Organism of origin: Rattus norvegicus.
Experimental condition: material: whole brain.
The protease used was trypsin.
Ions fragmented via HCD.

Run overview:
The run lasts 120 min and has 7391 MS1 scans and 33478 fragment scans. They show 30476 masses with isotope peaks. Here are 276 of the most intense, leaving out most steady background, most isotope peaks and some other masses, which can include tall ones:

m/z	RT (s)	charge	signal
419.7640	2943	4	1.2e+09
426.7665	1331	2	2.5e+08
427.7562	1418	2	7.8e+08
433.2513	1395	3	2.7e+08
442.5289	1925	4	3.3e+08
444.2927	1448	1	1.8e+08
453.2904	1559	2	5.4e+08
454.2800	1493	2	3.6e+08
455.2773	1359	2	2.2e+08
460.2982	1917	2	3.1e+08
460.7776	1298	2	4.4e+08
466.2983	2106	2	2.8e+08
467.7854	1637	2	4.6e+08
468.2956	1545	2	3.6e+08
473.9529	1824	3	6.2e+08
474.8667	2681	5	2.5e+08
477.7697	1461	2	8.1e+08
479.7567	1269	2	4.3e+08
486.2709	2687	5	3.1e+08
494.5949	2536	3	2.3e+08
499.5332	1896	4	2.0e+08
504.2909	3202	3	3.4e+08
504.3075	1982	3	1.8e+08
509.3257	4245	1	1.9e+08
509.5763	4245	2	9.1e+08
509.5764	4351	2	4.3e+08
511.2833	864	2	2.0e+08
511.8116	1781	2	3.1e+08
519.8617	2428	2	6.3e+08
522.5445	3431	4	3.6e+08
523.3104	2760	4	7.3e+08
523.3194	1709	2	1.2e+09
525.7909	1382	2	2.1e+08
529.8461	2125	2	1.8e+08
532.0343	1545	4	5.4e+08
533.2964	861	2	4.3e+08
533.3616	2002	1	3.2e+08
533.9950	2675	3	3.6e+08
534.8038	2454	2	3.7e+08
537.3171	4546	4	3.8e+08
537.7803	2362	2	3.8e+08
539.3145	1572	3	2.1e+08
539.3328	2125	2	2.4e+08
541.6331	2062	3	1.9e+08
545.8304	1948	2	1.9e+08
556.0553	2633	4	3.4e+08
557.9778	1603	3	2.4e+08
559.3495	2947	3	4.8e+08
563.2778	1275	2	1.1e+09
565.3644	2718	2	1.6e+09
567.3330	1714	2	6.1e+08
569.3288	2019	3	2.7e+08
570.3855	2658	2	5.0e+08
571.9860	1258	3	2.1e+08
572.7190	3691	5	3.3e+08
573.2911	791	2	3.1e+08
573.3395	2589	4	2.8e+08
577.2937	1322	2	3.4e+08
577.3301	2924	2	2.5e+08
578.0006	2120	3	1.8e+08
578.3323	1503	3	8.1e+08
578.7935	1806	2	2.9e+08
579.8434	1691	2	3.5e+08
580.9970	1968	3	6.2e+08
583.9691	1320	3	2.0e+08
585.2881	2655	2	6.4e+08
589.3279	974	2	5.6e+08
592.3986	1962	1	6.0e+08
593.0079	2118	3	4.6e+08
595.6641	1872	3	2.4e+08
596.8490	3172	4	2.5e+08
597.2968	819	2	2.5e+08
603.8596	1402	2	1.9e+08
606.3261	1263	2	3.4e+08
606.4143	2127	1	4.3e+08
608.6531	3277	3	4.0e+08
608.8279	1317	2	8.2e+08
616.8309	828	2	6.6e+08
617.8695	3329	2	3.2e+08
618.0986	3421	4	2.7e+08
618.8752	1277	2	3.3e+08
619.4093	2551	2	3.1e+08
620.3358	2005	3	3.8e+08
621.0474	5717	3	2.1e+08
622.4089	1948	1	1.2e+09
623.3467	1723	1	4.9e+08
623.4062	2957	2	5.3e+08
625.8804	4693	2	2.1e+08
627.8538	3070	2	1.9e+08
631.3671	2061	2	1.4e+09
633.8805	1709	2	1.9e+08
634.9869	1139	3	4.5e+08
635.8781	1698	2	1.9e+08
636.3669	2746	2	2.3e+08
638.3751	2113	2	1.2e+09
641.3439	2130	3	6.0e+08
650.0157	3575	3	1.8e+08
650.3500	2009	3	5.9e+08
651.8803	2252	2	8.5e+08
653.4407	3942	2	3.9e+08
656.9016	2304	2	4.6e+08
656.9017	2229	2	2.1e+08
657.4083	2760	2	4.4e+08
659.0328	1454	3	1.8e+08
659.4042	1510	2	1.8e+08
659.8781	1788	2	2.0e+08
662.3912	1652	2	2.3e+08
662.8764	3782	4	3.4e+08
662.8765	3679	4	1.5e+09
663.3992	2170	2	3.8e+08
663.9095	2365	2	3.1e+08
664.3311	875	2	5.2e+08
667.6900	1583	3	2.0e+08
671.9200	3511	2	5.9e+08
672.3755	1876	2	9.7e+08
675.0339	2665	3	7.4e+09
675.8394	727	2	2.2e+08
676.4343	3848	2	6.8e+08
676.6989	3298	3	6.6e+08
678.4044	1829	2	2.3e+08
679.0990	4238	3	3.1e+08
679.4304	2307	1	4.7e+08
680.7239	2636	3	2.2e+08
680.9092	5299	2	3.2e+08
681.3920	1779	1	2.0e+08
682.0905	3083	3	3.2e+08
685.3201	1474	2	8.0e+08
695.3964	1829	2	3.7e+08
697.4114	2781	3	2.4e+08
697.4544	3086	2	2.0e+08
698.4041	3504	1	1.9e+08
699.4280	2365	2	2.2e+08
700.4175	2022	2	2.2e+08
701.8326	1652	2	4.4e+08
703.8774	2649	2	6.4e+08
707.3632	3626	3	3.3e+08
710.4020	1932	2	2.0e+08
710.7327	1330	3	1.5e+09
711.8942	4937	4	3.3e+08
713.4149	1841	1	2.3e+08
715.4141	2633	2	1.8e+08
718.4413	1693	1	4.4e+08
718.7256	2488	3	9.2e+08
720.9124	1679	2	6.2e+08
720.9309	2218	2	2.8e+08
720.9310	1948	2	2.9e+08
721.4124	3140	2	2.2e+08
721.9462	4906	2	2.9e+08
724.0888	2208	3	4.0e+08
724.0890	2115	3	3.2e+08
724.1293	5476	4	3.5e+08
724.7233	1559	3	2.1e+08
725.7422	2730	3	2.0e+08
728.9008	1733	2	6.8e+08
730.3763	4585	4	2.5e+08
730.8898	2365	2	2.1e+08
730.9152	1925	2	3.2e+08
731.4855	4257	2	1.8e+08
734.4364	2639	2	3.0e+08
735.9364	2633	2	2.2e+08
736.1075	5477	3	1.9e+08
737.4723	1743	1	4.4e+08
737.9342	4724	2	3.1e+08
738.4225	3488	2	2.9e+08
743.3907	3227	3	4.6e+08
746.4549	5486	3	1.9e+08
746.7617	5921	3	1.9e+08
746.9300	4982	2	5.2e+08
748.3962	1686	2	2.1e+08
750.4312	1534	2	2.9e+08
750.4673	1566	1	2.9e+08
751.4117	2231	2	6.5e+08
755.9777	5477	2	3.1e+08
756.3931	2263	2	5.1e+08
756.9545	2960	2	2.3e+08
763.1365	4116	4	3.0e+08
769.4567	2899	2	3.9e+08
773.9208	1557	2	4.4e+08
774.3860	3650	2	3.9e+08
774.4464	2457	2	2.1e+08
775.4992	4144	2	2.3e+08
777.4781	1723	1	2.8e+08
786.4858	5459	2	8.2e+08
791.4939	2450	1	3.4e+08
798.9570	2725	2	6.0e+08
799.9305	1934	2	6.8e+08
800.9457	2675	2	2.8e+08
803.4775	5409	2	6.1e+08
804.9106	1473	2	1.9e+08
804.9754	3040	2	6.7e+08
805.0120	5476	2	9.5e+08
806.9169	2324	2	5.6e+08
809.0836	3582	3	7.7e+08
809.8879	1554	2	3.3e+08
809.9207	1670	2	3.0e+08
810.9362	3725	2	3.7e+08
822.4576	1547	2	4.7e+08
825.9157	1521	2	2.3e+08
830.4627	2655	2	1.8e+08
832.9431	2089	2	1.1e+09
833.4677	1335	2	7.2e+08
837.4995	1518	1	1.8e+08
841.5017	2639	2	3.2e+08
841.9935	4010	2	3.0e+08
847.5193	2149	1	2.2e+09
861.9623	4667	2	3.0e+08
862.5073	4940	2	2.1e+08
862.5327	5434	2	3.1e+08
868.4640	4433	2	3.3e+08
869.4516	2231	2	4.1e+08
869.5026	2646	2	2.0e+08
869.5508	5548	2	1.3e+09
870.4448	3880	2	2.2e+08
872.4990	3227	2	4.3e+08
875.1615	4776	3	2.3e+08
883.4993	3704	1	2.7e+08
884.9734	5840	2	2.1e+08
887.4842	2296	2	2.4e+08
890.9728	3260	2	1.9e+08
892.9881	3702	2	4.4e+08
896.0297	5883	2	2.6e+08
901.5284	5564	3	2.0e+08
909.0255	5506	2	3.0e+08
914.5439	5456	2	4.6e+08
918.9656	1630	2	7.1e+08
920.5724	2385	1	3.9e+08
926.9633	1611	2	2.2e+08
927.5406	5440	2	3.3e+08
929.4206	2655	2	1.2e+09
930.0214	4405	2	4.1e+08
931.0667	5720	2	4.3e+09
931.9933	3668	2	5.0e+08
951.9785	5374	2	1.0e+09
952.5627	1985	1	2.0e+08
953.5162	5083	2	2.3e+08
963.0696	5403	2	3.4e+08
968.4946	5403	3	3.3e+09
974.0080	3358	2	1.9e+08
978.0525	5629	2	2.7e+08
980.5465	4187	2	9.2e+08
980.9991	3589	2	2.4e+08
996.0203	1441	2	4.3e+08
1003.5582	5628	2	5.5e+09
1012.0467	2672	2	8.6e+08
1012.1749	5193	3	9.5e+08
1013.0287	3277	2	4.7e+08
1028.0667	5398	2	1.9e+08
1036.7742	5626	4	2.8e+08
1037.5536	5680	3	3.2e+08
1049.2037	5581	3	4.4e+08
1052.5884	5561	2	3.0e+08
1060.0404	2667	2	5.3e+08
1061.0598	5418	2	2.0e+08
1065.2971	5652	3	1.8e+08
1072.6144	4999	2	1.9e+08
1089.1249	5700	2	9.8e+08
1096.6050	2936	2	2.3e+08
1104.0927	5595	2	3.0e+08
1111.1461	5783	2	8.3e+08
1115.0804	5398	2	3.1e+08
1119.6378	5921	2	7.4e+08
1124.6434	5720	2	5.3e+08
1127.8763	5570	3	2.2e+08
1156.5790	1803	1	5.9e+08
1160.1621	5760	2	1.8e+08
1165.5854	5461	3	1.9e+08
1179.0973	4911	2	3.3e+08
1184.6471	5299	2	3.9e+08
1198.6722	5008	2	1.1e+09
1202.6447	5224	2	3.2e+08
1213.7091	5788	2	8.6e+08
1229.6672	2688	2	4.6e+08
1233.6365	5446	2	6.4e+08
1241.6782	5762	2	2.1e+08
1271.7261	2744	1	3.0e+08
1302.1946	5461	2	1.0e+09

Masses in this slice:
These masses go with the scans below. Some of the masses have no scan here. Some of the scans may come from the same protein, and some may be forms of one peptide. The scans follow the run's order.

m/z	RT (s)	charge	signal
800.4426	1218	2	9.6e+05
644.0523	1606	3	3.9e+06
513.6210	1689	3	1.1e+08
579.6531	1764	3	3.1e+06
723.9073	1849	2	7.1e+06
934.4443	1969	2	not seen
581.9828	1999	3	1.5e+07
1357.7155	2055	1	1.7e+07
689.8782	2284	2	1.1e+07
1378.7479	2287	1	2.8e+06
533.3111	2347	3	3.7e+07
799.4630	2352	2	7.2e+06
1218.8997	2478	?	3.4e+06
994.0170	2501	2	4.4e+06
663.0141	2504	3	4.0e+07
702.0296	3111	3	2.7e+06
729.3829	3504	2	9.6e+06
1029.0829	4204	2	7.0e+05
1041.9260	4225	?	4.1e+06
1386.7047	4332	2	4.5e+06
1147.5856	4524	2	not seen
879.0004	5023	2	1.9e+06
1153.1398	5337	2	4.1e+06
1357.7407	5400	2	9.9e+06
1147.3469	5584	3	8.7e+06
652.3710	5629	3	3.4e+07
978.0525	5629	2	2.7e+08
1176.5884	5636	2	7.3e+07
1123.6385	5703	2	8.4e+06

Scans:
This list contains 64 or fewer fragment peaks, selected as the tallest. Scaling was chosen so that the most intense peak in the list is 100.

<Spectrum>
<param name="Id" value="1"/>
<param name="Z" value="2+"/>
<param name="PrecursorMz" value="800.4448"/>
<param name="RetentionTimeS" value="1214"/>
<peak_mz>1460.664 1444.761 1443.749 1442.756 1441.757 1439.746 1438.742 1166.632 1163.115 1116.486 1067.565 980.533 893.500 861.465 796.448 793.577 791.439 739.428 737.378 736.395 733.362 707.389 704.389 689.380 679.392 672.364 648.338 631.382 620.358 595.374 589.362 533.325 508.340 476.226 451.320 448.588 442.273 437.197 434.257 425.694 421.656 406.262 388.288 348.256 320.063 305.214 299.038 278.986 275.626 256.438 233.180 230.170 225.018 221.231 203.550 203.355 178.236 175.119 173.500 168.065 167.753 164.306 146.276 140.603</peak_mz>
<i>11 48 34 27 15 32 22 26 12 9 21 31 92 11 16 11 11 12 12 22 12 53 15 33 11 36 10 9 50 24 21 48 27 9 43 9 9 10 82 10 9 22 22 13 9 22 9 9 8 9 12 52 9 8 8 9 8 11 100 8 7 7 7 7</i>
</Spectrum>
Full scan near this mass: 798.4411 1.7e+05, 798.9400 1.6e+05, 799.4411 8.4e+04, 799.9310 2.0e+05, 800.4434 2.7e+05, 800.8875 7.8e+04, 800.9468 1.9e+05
Interpretation: (+304.21)-EVSSPGGSSGK(+304.21) - 99%
Source protein: Protein kinase AMP-activated non-catalytic subunit gamma 2 (Prkag2, A0A140UHX4)
Assigned peaks:
intact tag	305.21
a1	406.26
b1	434.26
y1	451.32
y2	508.34
b2	533.33
y3	595.37
b3	620.36
a4	679.39
b4-18	689.38
b4	707.39
y5	739.43
parent-18^2	791.44
y6	796.45
b6	861.47
y7	893.50
y8	980.53
y9	1067.57
y10	1166.63

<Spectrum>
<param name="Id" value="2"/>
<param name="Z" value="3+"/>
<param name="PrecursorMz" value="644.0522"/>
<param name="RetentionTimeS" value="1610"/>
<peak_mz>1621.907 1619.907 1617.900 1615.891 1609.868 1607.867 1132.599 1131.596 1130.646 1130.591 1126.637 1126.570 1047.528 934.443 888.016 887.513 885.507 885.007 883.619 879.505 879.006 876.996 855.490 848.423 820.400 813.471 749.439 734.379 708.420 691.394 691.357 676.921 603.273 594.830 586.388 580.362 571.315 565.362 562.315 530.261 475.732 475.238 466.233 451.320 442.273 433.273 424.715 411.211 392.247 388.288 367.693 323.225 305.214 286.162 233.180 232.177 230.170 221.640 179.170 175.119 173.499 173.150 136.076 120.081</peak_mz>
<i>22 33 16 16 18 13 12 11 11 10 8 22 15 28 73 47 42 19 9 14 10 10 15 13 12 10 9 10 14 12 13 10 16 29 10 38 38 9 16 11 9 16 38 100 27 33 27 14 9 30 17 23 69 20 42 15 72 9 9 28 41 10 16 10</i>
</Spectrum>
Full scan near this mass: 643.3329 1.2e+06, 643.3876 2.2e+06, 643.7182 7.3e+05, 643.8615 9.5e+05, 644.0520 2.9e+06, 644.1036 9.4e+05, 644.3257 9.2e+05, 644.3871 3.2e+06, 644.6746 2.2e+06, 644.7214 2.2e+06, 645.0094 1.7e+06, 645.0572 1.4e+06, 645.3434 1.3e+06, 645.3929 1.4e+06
Interpretation: (+304.21)-QEEENIK(+304.21)K(+304.21) - 99%
Source protein: Neurobeachin (Nbea, A0A8I6AP41)
Assigned peaks:
intact tag	305.21
b1	433.27
y1	451.32
b2	562.32
b3	691.36
y7^2	749.44
b4	820.40
y2	883.62
b5	934.44
b6	1047.53

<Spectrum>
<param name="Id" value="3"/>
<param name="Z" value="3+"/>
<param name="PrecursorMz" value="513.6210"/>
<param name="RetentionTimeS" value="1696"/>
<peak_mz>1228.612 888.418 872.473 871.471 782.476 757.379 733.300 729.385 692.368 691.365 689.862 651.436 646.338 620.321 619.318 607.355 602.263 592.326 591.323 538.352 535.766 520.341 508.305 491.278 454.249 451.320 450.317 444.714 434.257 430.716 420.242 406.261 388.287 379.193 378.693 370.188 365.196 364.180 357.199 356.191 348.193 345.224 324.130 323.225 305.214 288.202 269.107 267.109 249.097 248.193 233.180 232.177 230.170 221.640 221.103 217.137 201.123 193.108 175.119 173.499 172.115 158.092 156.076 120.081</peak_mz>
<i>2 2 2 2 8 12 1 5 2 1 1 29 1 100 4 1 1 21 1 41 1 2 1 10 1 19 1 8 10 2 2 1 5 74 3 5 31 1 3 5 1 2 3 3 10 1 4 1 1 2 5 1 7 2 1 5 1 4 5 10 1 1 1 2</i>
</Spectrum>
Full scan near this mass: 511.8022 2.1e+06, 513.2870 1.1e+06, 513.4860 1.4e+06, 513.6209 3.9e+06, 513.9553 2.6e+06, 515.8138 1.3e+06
Interpretation: (+304.21)-EGEHMLSK(+304.21) - 99%
Source protein: Synaptojanin-1 (Synj1, Q62910)
Assigned peaks:
internal-LS	201.12
internal-EH-18	249.10
internal-EH	267.11
internal-HM	269.11
intact tag	305.21
internal-GEH	324.13
b4-18^2	370.19
b4^2	379.19
a1	406.26
b1	434.26
b5^2	444.71
y1	451.32
b2	491.28
y2-18	520.34
b7-18^2	535.77
y2	538.35
a3	592.33
b3	620.32
y3	651.44
a4	729.39
b4	757.38
y4	782.48
b5	888.42

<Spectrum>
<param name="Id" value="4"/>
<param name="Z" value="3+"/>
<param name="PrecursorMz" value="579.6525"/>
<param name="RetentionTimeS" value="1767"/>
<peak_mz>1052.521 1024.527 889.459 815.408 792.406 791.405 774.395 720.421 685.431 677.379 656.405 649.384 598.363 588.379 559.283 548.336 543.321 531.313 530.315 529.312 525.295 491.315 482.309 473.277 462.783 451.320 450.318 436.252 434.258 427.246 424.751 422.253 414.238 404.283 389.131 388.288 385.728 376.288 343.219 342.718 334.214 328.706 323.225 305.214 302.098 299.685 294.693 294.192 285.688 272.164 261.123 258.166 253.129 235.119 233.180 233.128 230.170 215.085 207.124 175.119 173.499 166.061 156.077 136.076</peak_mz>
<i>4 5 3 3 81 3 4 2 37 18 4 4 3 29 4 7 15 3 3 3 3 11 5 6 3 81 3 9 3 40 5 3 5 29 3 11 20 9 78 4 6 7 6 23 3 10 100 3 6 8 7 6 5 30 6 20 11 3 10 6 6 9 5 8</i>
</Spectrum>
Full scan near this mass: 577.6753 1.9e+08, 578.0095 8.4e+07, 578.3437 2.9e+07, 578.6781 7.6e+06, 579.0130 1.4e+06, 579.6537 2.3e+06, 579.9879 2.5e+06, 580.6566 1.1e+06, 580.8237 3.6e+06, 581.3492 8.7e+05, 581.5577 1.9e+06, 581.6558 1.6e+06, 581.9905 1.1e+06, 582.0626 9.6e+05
Interpretation: (+304.21)-VSGEDPYPHK(+304.21) - 99%
Source protein: Lysine--tRNA ligase (Kars1, Q5XIM7)
Assigned peaks:
Y immonium	136.08
internal-PH-28	207.12
internal-PY-28	233.13
internal-PH	235.12
internal-PY	261.12
y2^2	294.69
internal-GED	302.10
intact tag	305.21
y3^2	343.22
a1	376.29
internal-SGED	389.13
b1	404.28
y4^2	424.75
y1	451.32
y5^2	473.28
b2	491.32
b3	548.34
y2	588.38
a4	649.38
b4	677.38
y3	685.43
b5-18	774.40
b5	792.41
b6	889.46
a7	1024.53
b7	1052.52

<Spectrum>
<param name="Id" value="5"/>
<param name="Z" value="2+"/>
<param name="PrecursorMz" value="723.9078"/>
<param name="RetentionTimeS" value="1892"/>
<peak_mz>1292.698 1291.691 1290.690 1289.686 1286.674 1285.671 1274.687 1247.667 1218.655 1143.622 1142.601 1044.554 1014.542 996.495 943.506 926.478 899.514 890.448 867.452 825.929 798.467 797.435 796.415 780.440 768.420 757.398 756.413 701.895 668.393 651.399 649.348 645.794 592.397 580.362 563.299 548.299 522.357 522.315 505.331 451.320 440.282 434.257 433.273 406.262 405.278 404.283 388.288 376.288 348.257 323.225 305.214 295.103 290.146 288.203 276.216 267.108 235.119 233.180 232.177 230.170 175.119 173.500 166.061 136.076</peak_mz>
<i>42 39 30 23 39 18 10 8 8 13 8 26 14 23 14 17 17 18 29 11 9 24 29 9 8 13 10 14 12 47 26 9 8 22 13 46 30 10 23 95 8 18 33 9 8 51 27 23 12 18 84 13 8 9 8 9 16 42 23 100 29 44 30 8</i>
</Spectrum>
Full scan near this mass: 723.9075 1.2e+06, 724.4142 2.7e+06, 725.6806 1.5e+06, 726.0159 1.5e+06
Interpretation: (+304.21)-QDTFAEK(+304.21) - 99%
Source protein: Vacuolar protein sorting 13 homolog A (Vps13a, A0A8I5ZVN0)
Assigned peaks:
intact tag	305.21
a1	405.28
b1	433.27
y1	451.32
b2	548.30
y2	580.36
b3	649.35
y3	651.40
a4	768.42
b4	796.42
y4	798.47
b5	867.45
y5	899.51
b6	996.50
y6	1014.54

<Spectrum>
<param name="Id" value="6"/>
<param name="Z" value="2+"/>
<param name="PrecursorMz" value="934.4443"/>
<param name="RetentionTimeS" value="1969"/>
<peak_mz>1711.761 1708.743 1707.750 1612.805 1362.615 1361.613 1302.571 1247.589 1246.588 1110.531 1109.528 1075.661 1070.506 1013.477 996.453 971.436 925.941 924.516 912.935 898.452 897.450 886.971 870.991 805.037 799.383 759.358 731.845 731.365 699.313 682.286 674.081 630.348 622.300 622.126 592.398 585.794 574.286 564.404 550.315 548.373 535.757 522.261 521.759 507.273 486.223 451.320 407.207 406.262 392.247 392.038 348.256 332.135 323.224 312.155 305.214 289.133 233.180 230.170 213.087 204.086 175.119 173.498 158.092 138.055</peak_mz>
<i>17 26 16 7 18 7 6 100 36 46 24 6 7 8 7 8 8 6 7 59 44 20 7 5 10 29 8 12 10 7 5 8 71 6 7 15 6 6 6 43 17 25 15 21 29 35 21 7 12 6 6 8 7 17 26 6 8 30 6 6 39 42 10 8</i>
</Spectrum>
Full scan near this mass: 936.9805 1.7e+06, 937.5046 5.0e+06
Interpretation: (+304.21)-SDDHPDVVYETMR - 99%
Source protein: Adaptor protein, phosphotyrosine interacting with PH domain and leucine zipper 1 (Appl1, A0ABK0M7T7)
Assigned peaks:
y1-17	158.09
y1	175.12
y2-17	289.13
intact tag	305.21
internal-PDV	312.16
b1	392.25
y3	407.21
b6^2	486.22
b2	507.27
b7^2	535.76
internal-PDVVY	574.29
b3	622.30
y5-17	682.29
y5	699.31
a4	731.37
b4	759.36
y7	897.45
b6	971.44
b7	1070.51
y9	1109.53
y10	1246.59
y11	1361.61

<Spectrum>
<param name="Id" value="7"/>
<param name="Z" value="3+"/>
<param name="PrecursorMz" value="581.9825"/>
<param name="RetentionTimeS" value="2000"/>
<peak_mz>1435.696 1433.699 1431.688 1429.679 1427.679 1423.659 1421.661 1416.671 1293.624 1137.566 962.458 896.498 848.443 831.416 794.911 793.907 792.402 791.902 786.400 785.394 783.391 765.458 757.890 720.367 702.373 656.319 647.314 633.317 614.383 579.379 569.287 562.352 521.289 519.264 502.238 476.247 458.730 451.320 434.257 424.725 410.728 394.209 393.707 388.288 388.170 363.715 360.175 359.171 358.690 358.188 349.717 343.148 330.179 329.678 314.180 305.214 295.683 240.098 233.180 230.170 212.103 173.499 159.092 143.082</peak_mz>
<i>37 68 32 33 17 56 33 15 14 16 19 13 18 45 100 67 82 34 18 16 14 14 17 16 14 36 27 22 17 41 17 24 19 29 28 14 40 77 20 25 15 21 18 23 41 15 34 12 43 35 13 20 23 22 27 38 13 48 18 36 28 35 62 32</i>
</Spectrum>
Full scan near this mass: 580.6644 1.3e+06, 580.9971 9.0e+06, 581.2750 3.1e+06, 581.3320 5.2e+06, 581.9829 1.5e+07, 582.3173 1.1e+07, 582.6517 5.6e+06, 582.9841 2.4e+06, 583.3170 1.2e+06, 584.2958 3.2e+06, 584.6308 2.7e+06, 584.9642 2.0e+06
Interpretation: (+304.21)-EREEMWQK(+304.21) - 99%
Source protein: a variant or close relative of Serine/threonine-protein phosphatase 2A 56 kDa regulatory subunit (Ppp2r5e, A0ABK0LBC2)
Assigned peaks:
W immonium	159.09
b2^2	295.68
intact tag	305.21
b4^2	424.73
b1	434.26
y1	451.32
y2-17	562.35
y6-17^2	569.29
y2	579.38
b7^2	647.31
b3-17	702.37
y3	765.46
b4-17	831.42
b4	848.44
y4	896.50
b5-17	962.46
y6-17	1137.57
b7	1293.62

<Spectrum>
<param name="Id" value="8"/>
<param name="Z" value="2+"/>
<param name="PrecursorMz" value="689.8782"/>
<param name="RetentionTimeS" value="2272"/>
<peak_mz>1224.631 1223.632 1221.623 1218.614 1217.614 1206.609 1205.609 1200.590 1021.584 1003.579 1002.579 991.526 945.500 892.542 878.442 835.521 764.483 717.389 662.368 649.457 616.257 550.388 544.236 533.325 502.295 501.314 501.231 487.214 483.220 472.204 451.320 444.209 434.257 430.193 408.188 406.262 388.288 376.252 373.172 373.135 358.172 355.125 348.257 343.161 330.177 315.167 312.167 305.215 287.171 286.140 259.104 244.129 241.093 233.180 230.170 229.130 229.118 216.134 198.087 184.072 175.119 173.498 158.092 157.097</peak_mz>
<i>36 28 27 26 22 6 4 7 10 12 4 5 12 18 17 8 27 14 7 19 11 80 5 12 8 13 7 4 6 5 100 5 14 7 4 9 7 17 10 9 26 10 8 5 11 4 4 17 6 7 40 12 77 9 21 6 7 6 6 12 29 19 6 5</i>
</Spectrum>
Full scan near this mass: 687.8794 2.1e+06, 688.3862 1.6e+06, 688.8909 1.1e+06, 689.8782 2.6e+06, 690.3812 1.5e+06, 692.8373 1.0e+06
Interpretation: (+304.21)-EVESELAAAR - 90%
Source protein: Family with sequence similarity 184, member A (Fam184a, A0A8I5ZS46)
Assigned peaks:
y1-17	158.09
y1	175.12
y2-17	229.13
intact tag	305.22
a1	406.26
b1	434.26
y5	501.31
b2	533.33
b3	662.37
y7	717.39
b5	878.44
y9	945.50
b6	991.53

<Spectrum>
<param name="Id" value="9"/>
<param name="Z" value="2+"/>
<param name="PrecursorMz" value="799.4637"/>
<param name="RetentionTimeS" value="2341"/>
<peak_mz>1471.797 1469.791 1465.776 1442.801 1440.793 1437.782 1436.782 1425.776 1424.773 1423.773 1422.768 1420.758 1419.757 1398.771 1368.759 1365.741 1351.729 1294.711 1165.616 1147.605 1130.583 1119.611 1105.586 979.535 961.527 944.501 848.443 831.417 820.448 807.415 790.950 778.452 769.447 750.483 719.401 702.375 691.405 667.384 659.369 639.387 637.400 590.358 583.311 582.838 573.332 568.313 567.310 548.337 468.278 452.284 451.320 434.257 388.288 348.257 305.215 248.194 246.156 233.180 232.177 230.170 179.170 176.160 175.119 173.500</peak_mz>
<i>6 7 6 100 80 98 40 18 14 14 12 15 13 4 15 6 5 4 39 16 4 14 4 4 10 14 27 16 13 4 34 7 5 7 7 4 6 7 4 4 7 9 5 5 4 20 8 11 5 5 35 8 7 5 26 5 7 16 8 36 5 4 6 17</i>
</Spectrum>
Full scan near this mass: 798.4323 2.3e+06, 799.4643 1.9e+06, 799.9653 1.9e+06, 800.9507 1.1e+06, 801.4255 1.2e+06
Interpretation: (+304.21)-EREELWK(+304.21) - 98%
Source protein: Serine/threonine-protein phosphatase 2A 56 kDa regulatory subunit (Ppp2r5e, A0ABK0LBC2)
Assigned peaks:
intact tag	305.22
b1	434.26
y1	451.32
b2-17	573.33
y6^2	582.84
b2	590.36
y2	637.40
a3	691.41
b3-17	702.38
b3	719.40
y3	750.48
parent-17^2	790.95
a4	820.45
b4-17	831.42
b4	848.44
b5-17	944.50
b5	961.53
a6	1119.61
b6-17	1130.58
b6	1147.61

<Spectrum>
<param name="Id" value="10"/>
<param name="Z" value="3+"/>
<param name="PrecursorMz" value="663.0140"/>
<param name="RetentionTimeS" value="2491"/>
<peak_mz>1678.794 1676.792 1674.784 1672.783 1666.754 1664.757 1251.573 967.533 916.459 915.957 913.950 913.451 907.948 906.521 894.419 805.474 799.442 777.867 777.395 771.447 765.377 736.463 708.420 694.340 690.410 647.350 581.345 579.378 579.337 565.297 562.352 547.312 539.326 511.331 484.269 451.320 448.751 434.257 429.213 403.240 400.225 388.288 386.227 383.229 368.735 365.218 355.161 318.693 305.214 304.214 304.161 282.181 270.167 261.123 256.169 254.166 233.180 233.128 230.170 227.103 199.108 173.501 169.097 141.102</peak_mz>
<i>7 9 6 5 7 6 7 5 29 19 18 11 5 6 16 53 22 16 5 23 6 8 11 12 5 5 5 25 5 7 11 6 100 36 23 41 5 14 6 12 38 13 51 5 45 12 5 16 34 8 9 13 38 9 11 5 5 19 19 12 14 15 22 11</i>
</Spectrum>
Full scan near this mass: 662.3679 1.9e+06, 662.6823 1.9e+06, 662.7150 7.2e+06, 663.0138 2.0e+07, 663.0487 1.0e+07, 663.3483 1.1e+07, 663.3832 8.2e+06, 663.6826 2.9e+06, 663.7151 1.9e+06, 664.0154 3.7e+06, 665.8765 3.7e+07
Interpretation: (+304.21)-EMEAELEDERK(+304.21) - 99%
Source protein: Myosin-9 (Myh9, Q62812)
Assigned peaks:
y2^2	304.21
intact tag	305.21
y3^2	368.74
b1	434.26
y1	451.32
y6^2	547.31
b2	565.30
y8^2	647.35
b3	694.34
y3	736.46
b4	765.38
y10^2	777.40
b5	894.42
b8	1251.57
Further peaks fit a co-eluting peptide: (+304.21)-PHPYPALTPEQK(+304.21) [z=3] - b2 539.33, y2 579.38, y3 708.42, b4 799.44, y4 805.47, y5 906.52, b6 967.53

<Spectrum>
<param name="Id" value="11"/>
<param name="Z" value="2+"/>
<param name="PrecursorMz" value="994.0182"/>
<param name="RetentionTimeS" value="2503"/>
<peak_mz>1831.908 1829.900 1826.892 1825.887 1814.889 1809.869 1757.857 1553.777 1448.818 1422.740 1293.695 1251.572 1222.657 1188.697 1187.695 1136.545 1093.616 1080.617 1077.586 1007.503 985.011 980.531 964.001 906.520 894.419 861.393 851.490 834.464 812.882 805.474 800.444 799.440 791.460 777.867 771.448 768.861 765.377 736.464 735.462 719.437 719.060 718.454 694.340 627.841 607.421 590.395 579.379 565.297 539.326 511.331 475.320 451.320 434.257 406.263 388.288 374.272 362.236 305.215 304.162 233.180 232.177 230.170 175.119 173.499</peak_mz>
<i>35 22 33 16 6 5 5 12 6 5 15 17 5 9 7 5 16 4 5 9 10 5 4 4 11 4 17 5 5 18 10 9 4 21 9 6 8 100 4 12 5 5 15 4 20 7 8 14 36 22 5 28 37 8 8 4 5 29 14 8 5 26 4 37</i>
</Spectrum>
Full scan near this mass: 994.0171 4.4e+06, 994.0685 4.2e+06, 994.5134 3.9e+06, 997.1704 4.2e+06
Same neutral mass as scan 10, in a different charge state and at about the same time. The peaks in common include scan 10's b1, b2, b3, b4, b5, b8, y1 and y3.
Interpretation: (+304.21)-EMEAELEDERK(+304.21) - 99%
Source protein: Myosin-9 (Myh9, Q62812)
Assigned peaks:
intact tag	305.22
a1	406.26
b1	434.26
y1	451.32
b2	565.30
y2-17	590.40
y2	607.42
b3	694.34
y3-18	718.45
y3-17	719.44
y3	736.46
b4	765.38
b10^2	768.86
y4-17	834.46
y4	851.49
b5	894.42
y5	980.53
parent-18^2	985.01
b6	1007.50
y6	1093.62
b7	1136.55
y7	1222.66
b8	1251.57
y8	1293.70
y9	1422.74
y10	1553.78

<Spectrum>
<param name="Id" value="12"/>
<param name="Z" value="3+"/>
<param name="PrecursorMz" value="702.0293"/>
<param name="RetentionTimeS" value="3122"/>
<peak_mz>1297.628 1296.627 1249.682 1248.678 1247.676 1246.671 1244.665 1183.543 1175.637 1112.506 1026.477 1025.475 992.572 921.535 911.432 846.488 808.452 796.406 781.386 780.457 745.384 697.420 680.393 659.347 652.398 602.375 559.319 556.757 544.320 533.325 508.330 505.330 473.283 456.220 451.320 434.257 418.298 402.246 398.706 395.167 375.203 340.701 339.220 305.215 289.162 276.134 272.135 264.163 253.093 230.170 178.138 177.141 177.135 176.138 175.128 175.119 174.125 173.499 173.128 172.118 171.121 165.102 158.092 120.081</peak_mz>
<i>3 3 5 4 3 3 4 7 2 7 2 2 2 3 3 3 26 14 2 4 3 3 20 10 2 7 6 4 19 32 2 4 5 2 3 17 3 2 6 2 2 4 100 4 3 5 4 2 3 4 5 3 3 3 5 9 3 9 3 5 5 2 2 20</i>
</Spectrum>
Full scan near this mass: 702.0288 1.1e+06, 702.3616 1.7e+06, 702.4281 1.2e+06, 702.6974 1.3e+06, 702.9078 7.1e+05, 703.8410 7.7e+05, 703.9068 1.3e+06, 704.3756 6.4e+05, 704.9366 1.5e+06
Interpretation: (+304.21)-EVFQIASNDHDAAINR - 99%
Source protein: Adaptor protein, phosphotyrosine interacting with PH domain and leucine zipper 1 (Appl1, A0ABK0M7T7)
Assigned peaks:
F immonium	120.08
y1-17	158.09
y1	175.12
internal-DH	253.09
y2-17	272.14
internal-FQ	276.13
y2	289.16
intact tag	305.22
internal-VFQ	375.20
internal-HDAA	395.17
y7^2	398.71
y3	402.25
b1	434.26
y8^2	456.22
y4	473.28
a2	505.33
b2	533.33
y5	544.32
y10^2	556.76
a3	652.40
y6	659.35
b3	680.39
a4	780.46
y7	796.41
b4	808.45
y8	911.43
b5	921.54
b6	992.57
y9	1025.48
y9 M+1	1026.48
y10	1112.51
b8-18	1175.64
y11	1183.54
y12	1296.63
y12 M+1	1297.63

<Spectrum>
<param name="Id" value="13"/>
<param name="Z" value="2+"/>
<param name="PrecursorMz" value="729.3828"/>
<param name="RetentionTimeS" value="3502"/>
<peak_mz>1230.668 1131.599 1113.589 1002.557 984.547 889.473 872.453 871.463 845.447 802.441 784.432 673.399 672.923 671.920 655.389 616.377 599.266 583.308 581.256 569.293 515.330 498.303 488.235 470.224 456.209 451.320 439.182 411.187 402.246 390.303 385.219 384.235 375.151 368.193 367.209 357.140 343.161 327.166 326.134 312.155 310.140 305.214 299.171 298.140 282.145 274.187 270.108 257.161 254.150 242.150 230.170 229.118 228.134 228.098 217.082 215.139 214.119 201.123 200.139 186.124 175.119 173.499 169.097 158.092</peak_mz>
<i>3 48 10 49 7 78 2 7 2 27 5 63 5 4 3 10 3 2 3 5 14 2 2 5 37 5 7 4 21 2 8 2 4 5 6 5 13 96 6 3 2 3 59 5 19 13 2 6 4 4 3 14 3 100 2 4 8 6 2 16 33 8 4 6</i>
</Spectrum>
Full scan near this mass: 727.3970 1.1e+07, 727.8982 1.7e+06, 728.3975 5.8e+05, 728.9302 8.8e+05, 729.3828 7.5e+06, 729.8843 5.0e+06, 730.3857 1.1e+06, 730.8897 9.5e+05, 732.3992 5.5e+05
Interpretation: (+42.01)-ANVELSEGTIQVR - 99%
Source protein: Putative protein-lysine deacylase ABHD14B (Abhd14b, Q6DGG1)
Assigned peaks:
y1-17	158.09
y1	175.12
internal-NV-28	186.12
internal-QV-28	200.14
internal-LS	201.12
internal-NV	214.12
internal-TI	215.14
internal-SE	217.08
b2	228.10
internal-QV	228.13
internal-VE	229.12
internal-IQ	242.15
y2-17	257.16
y2	274.19
a3	299.17
b3-17	310.14
b3	327.17
internal-NVE	343.16
internal-SEGT	375.15
y3-18	384.24
y3-17	385.22
y3	402.25
b4-17	439.18
b4	456.21
y4-17	498.30
y4	515.33
b5	569.29
y5	616.38
y6-18	655.39
y6	673.40
y7-18	784.43
y7	802.44
y8-18	871.46
y8-17	872.45
y8	889.47
y9-18	984.55
y9	1002.56
y10-18	1113.59
y10	1131.60
y11	1230.67

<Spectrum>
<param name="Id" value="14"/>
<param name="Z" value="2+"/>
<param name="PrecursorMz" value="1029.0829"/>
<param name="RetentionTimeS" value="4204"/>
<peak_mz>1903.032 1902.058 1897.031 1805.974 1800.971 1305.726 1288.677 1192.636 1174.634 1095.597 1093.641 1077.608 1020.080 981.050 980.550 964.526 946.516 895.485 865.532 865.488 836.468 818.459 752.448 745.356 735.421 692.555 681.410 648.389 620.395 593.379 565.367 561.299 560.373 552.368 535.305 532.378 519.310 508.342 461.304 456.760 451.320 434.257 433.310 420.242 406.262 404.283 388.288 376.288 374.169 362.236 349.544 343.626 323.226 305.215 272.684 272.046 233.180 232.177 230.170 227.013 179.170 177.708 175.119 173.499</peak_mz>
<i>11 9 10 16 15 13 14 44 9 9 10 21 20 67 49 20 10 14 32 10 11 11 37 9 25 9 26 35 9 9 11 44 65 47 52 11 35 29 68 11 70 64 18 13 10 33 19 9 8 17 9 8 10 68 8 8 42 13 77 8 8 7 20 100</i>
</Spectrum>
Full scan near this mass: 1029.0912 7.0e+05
Interpretation: (+304.21)-ETLSTQLDLAETK(+304.21) - 99%
Source protein: Rho-associated protein kinase 1 (Rock1, Q63644)
Assigned peaks:
intact tag	305.22
a1	406.26
y1-18	433.31
b1	434.26
y1	451.32
b2	535.31
y2	552.37
a3	620.40
b3	648.39
y3	681.41
b4	735.42
y4	752.45
b5-18	818.46
b5	836.47
y5	865.53
b6-18	946.52
b6	964.53
y6	980.55
parent-18^2	1020.08
b7	1077.61
y7	1093.64
b8-18	1174.63
b8	1192.64
b9	1305.73

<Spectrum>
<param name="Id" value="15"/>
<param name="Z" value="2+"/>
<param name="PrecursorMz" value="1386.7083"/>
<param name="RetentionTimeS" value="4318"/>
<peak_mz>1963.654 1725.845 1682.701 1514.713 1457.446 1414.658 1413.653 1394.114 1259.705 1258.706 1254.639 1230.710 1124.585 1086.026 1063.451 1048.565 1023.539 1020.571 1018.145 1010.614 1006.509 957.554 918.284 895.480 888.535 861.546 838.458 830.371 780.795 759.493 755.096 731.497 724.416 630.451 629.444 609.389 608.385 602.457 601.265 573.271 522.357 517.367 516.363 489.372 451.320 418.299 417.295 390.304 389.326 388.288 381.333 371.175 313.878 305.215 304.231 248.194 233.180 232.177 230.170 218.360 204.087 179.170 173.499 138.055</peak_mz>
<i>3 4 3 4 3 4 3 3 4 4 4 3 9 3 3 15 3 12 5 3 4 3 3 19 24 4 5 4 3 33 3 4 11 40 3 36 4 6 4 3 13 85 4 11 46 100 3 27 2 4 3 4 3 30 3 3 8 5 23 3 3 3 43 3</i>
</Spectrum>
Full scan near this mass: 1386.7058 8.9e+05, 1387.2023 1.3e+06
Interpretation: (+304.21)-LVIEEC(+57.02)PLTC(+57.02)ETQGNDSAK(+304.21) - 99%
Source protein: Raftlin family member 2 (Rftn2, A0ABK0LKZ9)
Assigned peaks:
intact tag	305.22
internal-C(+57.02)PL	371.18
a1	390.30
b1	418.30
y1	451.32
a2	489.37
b2	517.37
y2	522.36
internal-PLTC(+57.02)E	601.27
a3	602.46
y3	609.39
b3	630.45
y4	724.42
a4	731.50
b4	759.49
y5	838.46
b5	888.54
y6	895.48
y7-17	1006.51
a6	1020.57
y7	1023.54
b6	1048.57
y8	1124.59
a8	1230.71
b8	1258.71
b8 M+1	1259.71
y10	1413.65
y10 M+1	1414.66
y11	1514.71

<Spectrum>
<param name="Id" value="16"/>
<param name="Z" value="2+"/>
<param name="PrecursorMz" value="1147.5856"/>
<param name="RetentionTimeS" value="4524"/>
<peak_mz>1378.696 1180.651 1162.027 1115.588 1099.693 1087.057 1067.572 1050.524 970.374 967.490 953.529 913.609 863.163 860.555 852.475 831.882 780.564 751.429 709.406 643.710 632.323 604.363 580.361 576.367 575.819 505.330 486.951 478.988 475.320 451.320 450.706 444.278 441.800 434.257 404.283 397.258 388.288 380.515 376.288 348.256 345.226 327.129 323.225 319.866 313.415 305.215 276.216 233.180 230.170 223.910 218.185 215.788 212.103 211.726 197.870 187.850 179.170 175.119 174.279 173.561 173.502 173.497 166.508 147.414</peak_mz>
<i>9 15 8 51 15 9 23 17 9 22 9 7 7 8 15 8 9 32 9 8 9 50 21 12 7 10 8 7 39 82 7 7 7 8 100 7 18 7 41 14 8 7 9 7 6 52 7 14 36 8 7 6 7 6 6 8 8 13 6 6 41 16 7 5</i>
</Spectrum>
Interpretation: (+304.21)-VAEFTTNLM(+15.99)EEEEK(+304.21) - 99%
Source protein: a variant or close relative of Myosin-9 (Myh9, Q62812)
Assigned peaks:
intact tag	305.22
a1	376.29
b1	404.28
y1	451.32
b2	475.32
a3	576.37
y2	580.36
b3	604.36
y3	709.41
b4	751.43
b5	852.48
b6	953.53
y5	967.49
y6-64	1050.52
b7	1067.57
parent-64^2	1115.59
b8	1180.65
y9-64	1378.70

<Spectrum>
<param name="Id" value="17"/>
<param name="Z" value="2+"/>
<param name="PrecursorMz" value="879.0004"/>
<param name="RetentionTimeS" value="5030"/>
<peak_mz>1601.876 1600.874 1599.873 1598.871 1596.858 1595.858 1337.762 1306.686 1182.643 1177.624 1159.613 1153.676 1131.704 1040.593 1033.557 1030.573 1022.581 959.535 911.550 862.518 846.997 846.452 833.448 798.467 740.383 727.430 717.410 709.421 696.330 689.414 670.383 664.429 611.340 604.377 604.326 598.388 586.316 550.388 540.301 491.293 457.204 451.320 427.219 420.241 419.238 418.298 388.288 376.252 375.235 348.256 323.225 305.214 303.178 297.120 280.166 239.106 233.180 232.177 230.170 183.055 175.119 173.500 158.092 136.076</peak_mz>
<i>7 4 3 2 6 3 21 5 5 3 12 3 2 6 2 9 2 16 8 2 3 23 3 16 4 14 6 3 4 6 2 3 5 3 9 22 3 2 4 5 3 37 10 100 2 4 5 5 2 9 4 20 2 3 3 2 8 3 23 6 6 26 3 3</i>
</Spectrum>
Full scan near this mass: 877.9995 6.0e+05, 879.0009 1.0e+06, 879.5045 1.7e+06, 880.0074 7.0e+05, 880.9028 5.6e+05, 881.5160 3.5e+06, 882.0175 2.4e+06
Interpretation: (+304.21)-DPSLELAEFK(+304.21) - 99%
Source protein: Vacuolar protein sorting 13 homolog A (Vps13a, A0A8I5ZVN0)
Assigned peaks:
intact tag	305.21
b1	420.24
internal-PSLE	427.22
y1	451.32
internal-PSLEL	540.30
b3-18	586.32
y2	598.39
b3	604.33
internal-PSLELA	611.34
a4	689.41
y3-18	709.42
b4	717.41
y3	727.43
y4	798.47
b5	846.45
y5	911.55
b6	959.54
y6-18	1022.58
b7	1030.57
y6	1040.59
y7	1153.68
b8	1159.61
b9	1306.69
y9	1337.76

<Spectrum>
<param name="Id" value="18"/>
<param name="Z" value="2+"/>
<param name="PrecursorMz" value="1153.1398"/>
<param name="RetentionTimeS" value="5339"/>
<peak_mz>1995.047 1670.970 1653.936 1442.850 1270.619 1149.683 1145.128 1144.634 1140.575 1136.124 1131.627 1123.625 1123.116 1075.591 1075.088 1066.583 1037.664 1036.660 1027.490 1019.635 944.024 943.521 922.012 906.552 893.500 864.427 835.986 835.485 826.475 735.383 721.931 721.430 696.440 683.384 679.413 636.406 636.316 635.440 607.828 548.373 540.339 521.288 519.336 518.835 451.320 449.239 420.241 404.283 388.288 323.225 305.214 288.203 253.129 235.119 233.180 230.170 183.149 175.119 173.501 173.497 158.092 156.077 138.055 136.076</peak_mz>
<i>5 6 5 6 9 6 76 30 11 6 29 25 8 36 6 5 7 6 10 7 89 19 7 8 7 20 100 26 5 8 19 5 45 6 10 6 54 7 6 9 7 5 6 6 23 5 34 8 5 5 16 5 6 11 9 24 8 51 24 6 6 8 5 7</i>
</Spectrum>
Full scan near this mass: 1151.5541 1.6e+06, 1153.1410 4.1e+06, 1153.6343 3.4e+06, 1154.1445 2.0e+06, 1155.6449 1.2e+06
Interpretation: (+304.21)-DTDVEYLEIARPPLTLR - 99%
Source protein: Leucine-rich glioma-inactivated protein 1 (Lgi1, Q8K4Y5)
Assigned peaks:
Y immonium	136.08
y1-17	158.09
y1	175.12
y2	288.20
intact tag	305.21
b1	420.24
y9^2	518.84
y9^2 M+1	519.34
b2	521.29
b3	636.32
y6-17	679.41
y6	696.44
y12^2	721.43
b4	735.38
y14-18^2	826.48
y14^2	835.49
b5	864.43
y8-17	906.55
y16^2	943.52
y9-17	1019.64
b6	1027.49
y9	1036.66
b7	1140.58
parent-17^2	1144.63
parent-17^2 M+1	1145.13

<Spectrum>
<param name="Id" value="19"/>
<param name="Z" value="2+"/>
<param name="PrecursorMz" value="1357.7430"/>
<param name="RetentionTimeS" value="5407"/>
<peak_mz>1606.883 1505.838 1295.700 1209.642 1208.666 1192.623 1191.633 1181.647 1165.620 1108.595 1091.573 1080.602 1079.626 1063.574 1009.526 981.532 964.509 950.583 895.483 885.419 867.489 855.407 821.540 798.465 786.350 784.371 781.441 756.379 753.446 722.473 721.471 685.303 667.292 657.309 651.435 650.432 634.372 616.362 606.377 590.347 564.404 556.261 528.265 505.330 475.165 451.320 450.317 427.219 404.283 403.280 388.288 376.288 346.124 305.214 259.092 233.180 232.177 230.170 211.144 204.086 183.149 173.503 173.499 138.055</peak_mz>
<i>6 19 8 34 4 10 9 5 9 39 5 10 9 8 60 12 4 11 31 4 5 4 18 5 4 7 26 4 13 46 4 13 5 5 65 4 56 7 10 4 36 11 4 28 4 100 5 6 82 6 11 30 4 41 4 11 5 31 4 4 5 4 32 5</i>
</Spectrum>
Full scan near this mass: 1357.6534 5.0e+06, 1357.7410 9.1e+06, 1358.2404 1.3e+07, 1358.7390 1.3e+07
Interpretation: (+304.21)-VTEFNNVTPLSEEEVASIK(+304.21) - 99%
Source protein: Microtubule-associated protein 4 (Map4, Q5M7W5)
Assigned peaks:
internal-PL-28	183.15
internal-PL	211.14
internal-EE	259.09
intact tag	305.21
internal-SEE	346.12
a1	376.29
b1	404.28
internal-PLSE	427.22
y1	451.32
internal-SEEE	475.17
b2	505.33
internal-PLSEE	556.26
y2	564.40
a3	606.38
b3-18	616.36
b3	634.37
y3	651.44
internal-PLSEEE	685.30
y4	722.47
a4	753.45
b4	781.44
y5	821.54
a5	867.49
b5	895.48
y6	950.58
a6	981.53
b6	1009.53
y7	1079.63
a7	1080.60
b7-17	1091.57
b7	1108.60
a8	1181.65
b8-18	1191.63
b8-17	1192.62
y8	1208.67
b8	1209.64
y9	1295.70
y11	1505.84
y12	1606.88

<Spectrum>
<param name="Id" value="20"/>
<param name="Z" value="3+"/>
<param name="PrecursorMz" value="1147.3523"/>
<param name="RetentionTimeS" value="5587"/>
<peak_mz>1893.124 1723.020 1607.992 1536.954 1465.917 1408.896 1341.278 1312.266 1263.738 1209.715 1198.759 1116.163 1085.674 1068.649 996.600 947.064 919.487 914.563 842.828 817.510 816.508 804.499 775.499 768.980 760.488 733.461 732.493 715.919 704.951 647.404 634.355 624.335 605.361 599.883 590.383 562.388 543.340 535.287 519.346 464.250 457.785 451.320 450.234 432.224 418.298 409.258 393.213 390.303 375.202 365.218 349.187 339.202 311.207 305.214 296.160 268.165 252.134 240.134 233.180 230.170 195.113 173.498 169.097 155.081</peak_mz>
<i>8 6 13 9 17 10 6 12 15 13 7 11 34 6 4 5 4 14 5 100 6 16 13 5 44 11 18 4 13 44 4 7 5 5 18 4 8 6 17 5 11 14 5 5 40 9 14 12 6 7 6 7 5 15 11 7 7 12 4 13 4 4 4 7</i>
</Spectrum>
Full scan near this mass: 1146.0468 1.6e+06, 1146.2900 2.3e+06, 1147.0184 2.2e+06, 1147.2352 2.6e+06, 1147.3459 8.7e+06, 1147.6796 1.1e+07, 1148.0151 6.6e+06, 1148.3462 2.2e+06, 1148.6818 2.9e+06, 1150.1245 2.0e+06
Interpretation: (+304.21)-LTAGLGPPPTPAAVGLDAAGPLLPGRPQVK(+304.21) - 99%
Source protein: Carboxypeptidase D (Cpd, Q9JHW1)
Assigned peaks:
internal-GP	155.08
internal-PA	169.10
internal-PP	195.11
internal-PAA	240.13
internal-GPP	252.13
internal-LGP	268.17
internal-PPT	296.16
intact tag	305.21
internal-PAAV	339.20
internal-GPPP	349.19
internal-LGPP	365.22
a1	390.30
internal-PPPT	393.21
b1	418.30
y1	451.32
internal-PPTPA	464.25
b2	519.35
internal-PPTPAA	535.29
y7^2	543.34
a3	562.39
b3	590.38
y8^2	599.88
b4	647.40
y10^2	704.95
a5	732.49
y11^2	733.46
b5	760.49
y12^2	768.98
y4	775.50
y13^2	804.50
b6	817.51
b7	914.56
y16^2	947.06
y17^2	996.60
y7-17	1068.65
y7	1085.67
y20^2	1116.16
y8	1198.76
b10	1209.72
y23^2	1263.74
y24^2	1312.27
y10	1408.90
y11	1465.92
y12	1536.95
y13	1607.99
y14	1723.02
y16	1893.12

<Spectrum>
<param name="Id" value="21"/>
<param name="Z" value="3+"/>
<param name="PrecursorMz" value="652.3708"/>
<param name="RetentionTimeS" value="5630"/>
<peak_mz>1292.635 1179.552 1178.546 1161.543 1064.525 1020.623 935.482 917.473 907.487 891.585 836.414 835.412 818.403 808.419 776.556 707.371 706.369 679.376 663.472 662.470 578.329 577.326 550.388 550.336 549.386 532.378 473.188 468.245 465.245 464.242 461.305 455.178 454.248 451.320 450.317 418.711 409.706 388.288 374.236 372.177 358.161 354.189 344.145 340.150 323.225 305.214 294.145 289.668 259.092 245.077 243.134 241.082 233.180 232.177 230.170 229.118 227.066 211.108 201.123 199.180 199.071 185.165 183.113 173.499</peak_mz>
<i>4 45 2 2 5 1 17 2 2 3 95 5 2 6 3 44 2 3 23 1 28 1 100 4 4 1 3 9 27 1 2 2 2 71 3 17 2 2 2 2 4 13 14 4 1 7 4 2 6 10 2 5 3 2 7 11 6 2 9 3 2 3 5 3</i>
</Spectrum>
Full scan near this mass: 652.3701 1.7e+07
Interpretation: (+304.21)-C(+57.02)LEEVEDLIVK(+304.21) - 99%
Source protein: 4-aminobutyrate aminotransferase, mitochondrial (Abat, P50554)
Assigned peaks:
internal-EV-28	201.12
internal-EV-18	211.11
internal-ED-18	227.07
internal-EV	229.12
internal-EE-18	241.08
internal-LE	243.13
internal-ED	245.08
internal-EE	259.09
intact tag	305.21
internal-EEV-18	340.15
internal-VED	344.15
internal-EEV	358.16
internal-LEE	372.18
y1	451.32
b1	465.25
internal-EVED	473.19
y2-18	532.38
a2	550.34
y2	550.39
b2	578.33
y3	663.47
a3	679.38
b3	707.37
y4	776.56
a4	808.42
b4-18	818.40
b4	836.41
y5	891.59
a5	907.49
b5-18	917.47
b5	935.48
y6	1020.62
b6	1064.53
b7-18	1161.54
b7	1179.55
b8	1292.64

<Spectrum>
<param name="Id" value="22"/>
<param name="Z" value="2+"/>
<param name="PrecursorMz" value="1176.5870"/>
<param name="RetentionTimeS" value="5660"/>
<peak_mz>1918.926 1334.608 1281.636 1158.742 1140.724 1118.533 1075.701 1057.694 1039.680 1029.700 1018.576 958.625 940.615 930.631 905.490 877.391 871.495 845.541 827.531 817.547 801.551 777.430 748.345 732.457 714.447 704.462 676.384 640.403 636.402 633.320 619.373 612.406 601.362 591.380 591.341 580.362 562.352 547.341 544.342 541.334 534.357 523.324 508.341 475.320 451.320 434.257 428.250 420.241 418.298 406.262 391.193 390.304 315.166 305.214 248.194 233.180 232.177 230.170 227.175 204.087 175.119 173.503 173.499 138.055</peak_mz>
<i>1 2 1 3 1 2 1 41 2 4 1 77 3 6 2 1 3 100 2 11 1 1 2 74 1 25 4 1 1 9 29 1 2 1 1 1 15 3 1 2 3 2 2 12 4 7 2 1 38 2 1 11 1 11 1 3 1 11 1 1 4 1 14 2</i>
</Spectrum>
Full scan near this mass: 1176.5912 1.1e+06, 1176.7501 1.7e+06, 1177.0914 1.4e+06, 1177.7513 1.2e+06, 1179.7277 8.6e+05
Interpretation: (+304.21)-ELETQISELQEDLESER - 90%
Source protein: Myosin-9 (Myh9, Q62812)
Assigned peaks:
y1	175.12
intact tag	305.21
y3	391.19
a1	406.26
b1	434.26
b2	547.34
y5	633.32
b3	676.38
y6	748.35
b4	777.43
y7	877.39
b5	905.49
b6	1018.58
y9	1118.53
y11	1334.61
y16	1918.93

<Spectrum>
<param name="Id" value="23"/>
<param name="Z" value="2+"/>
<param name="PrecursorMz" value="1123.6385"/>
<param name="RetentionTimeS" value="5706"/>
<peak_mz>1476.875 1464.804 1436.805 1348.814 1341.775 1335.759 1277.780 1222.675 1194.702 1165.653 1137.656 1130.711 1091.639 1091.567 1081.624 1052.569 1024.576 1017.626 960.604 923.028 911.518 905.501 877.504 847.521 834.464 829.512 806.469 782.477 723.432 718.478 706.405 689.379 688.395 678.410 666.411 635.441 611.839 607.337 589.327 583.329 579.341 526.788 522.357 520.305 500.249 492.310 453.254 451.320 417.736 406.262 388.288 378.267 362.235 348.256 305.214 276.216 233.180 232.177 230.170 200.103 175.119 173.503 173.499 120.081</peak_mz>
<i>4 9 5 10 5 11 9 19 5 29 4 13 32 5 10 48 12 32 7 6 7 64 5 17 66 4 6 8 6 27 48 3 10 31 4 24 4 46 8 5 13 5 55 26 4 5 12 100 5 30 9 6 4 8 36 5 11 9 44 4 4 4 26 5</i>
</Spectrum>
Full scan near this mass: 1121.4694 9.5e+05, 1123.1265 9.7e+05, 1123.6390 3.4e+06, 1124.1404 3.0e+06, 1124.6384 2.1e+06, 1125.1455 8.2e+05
Interpretation: (+304.21)-TNSVQAFLGLEM(+15.99)LAK(+304.21) - 99%
Source protein: Synaptojanin-1 (Synj1, Q62910)
Assigned peaks:
F immonium	120.08
internal-QA	200.10
intact tag	305.21
a1	378.27
b1	406.26
y1	451.32
a2	492.31
b2	520.31
y2	522.36
a3	579.34
b3-18	589.33
b3	607.34
y3	635.44
a4	678.41
b4-18	688.40
b4-17	689.38
b4	706.41
y4-64	718.48
y4	782.48
a5	806.47
b5	834.46
y5-64	847.52
a6	877.50
b6	905.50
y5	911.52
y6-64	960.60
y7-64	1017.63
a7	1024.58
b7	1052.57
y7	1081.62
parent-64^2	1091.64
y8-64	1130.71
a8	1137.66
b8	1165.65
y8	1194.70
b9	1222.68
y9-64	1277.78
b10	1335.76
y9	1341.78
y10-64	1348.81
a11	1436.81
b11	1464.80
y11-64	1476.88

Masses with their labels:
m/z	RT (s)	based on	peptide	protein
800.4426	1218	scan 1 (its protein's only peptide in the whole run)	(+304.21)-EVSSPGGSSGK(+304.21)	Prkag2 (rests on one peptide)
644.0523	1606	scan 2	(+304.21)-QEEENIK(+304.21)K(+304.21)	Nbea
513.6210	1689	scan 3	(+304.21)-EGEHMLSK(+304.21)	Synj1
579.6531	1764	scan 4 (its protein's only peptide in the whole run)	(+304.21)-VSGEDPYPHK(+304.21)	Kars1 (rests on one peptide)
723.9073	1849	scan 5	(+304.21)-QDTFAEK(+304.21)	Vps13a
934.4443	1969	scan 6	(+304.21)-SDDHPDVVYETMR	Appl1
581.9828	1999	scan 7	(+304.21)-EREEMWQK(+304.21)	a variant or close relative of Ppp2r5e
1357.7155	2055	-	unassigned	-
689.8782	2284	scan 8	(+304.21)-EVESELAAAR	Fam184a
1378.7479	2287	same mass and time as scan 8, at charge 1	(+304.21)-EVESELAAAR	Fam184a
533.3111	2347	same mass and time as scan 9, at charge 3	(+304.21)-EREELWK(+304.21)	Ppp2r5e
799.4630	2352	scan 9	(+304.21)-EREELWK(+304.21)	Ppp2r5e
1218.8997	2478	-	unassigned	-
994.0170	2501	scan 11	(+304.21)-EMEAELEDERK(+304.21)	Myh9
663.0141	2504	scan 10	(+304.21)-EMEAELEDERK(+304.21)	Myh9
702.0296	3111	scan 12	(+304.21)-EVFQIASNDHDAAINR	Appl1
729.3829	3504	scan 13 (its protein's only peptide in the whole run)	(+42.01)-ANVELSEGTIQVR	Abhd14b (rests on one peptide)
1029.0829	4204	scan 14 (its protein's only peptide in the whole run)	(+304.21)-ETLSTQLDLAETK(+304.21)	Rock1 (rests on one peptide)
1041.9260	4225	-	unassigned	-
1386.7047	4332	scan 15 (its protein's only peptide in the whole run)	(+304.21)-LVIEEC(+57.02)PLTC(+57.02)ETQGNDSAK(+304.21)	Rftn2 (rests on one peptide)
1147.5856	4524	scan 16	(+304.21)-VAEFTTNLM(+15.99)EEEEK(+304.21)	a variant or close relative of Myh9
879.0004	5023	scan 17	(+304.21)-DPSLELAEFK(+304.21)	Vps13a
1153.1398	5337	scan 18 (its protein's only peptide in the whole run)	(+304.21)-DTDVEYLEIARPPLTLR	Lgi1 (rests on one peptide)
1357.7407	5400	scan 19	(+304.21)-VTEFNNVTPLSEEEVASIK(+304.21)	Map4
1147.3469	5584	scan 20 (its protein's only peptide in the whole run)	(+304.21)-LTAGLGPPPTPAAVGLDAAGPLLPGRPQVK(+304.21)	Cpd (rests on one peptide)
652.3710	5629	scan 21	(+304.21)-C(+57.02)LEEVEDLIVK(+304.21)	Abat
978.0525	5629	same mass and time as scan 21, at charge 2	(+304.21)-C(+57.02)LEEVEDLIVK(+304.21)	Abat
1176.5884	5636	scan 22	(+304.21)-ELETQISELQEDLESER	Myh9
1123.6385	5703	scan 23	(+304.21)-TNSVQAFLGLEM(+15.99)LAK(+304.21)	Synj1

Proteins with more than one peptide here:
- Scans 3 and 23: 2 peptides of Synaptojanin-1 (Synj1, Q62910). These scans cover residues 306-313 and 390-404 of its 1574 residues.
- Scans 5 and 17: 2 peptides of Vacuolar protein sorting 13 homolog A (Vps13a, A0A8I5ZVN0). These scans cover residues 136-142 and 1416-1425 of its 3456 residues.
- Scans 6 and 12: 2 peptides of Adaptor protein, phosphotyrosine interacting with PH domain and leucine zipper 1 (Appl1, A0ABK0M7T7). These scans cover residues 131-146 and 526-538 of its 720 residues.
- Scans 7 and 9: 2 peptides of Serine/threonine-protein phosphatase 2A 56 kDa regulatory subunit (Ppp2r5e, A0ABK0LBC2) or of its close relatives.
- Scans 10, 11, 16 and 22: 3 peptides of Myosin-9 (Myh9, Q62812) or of its close relatives.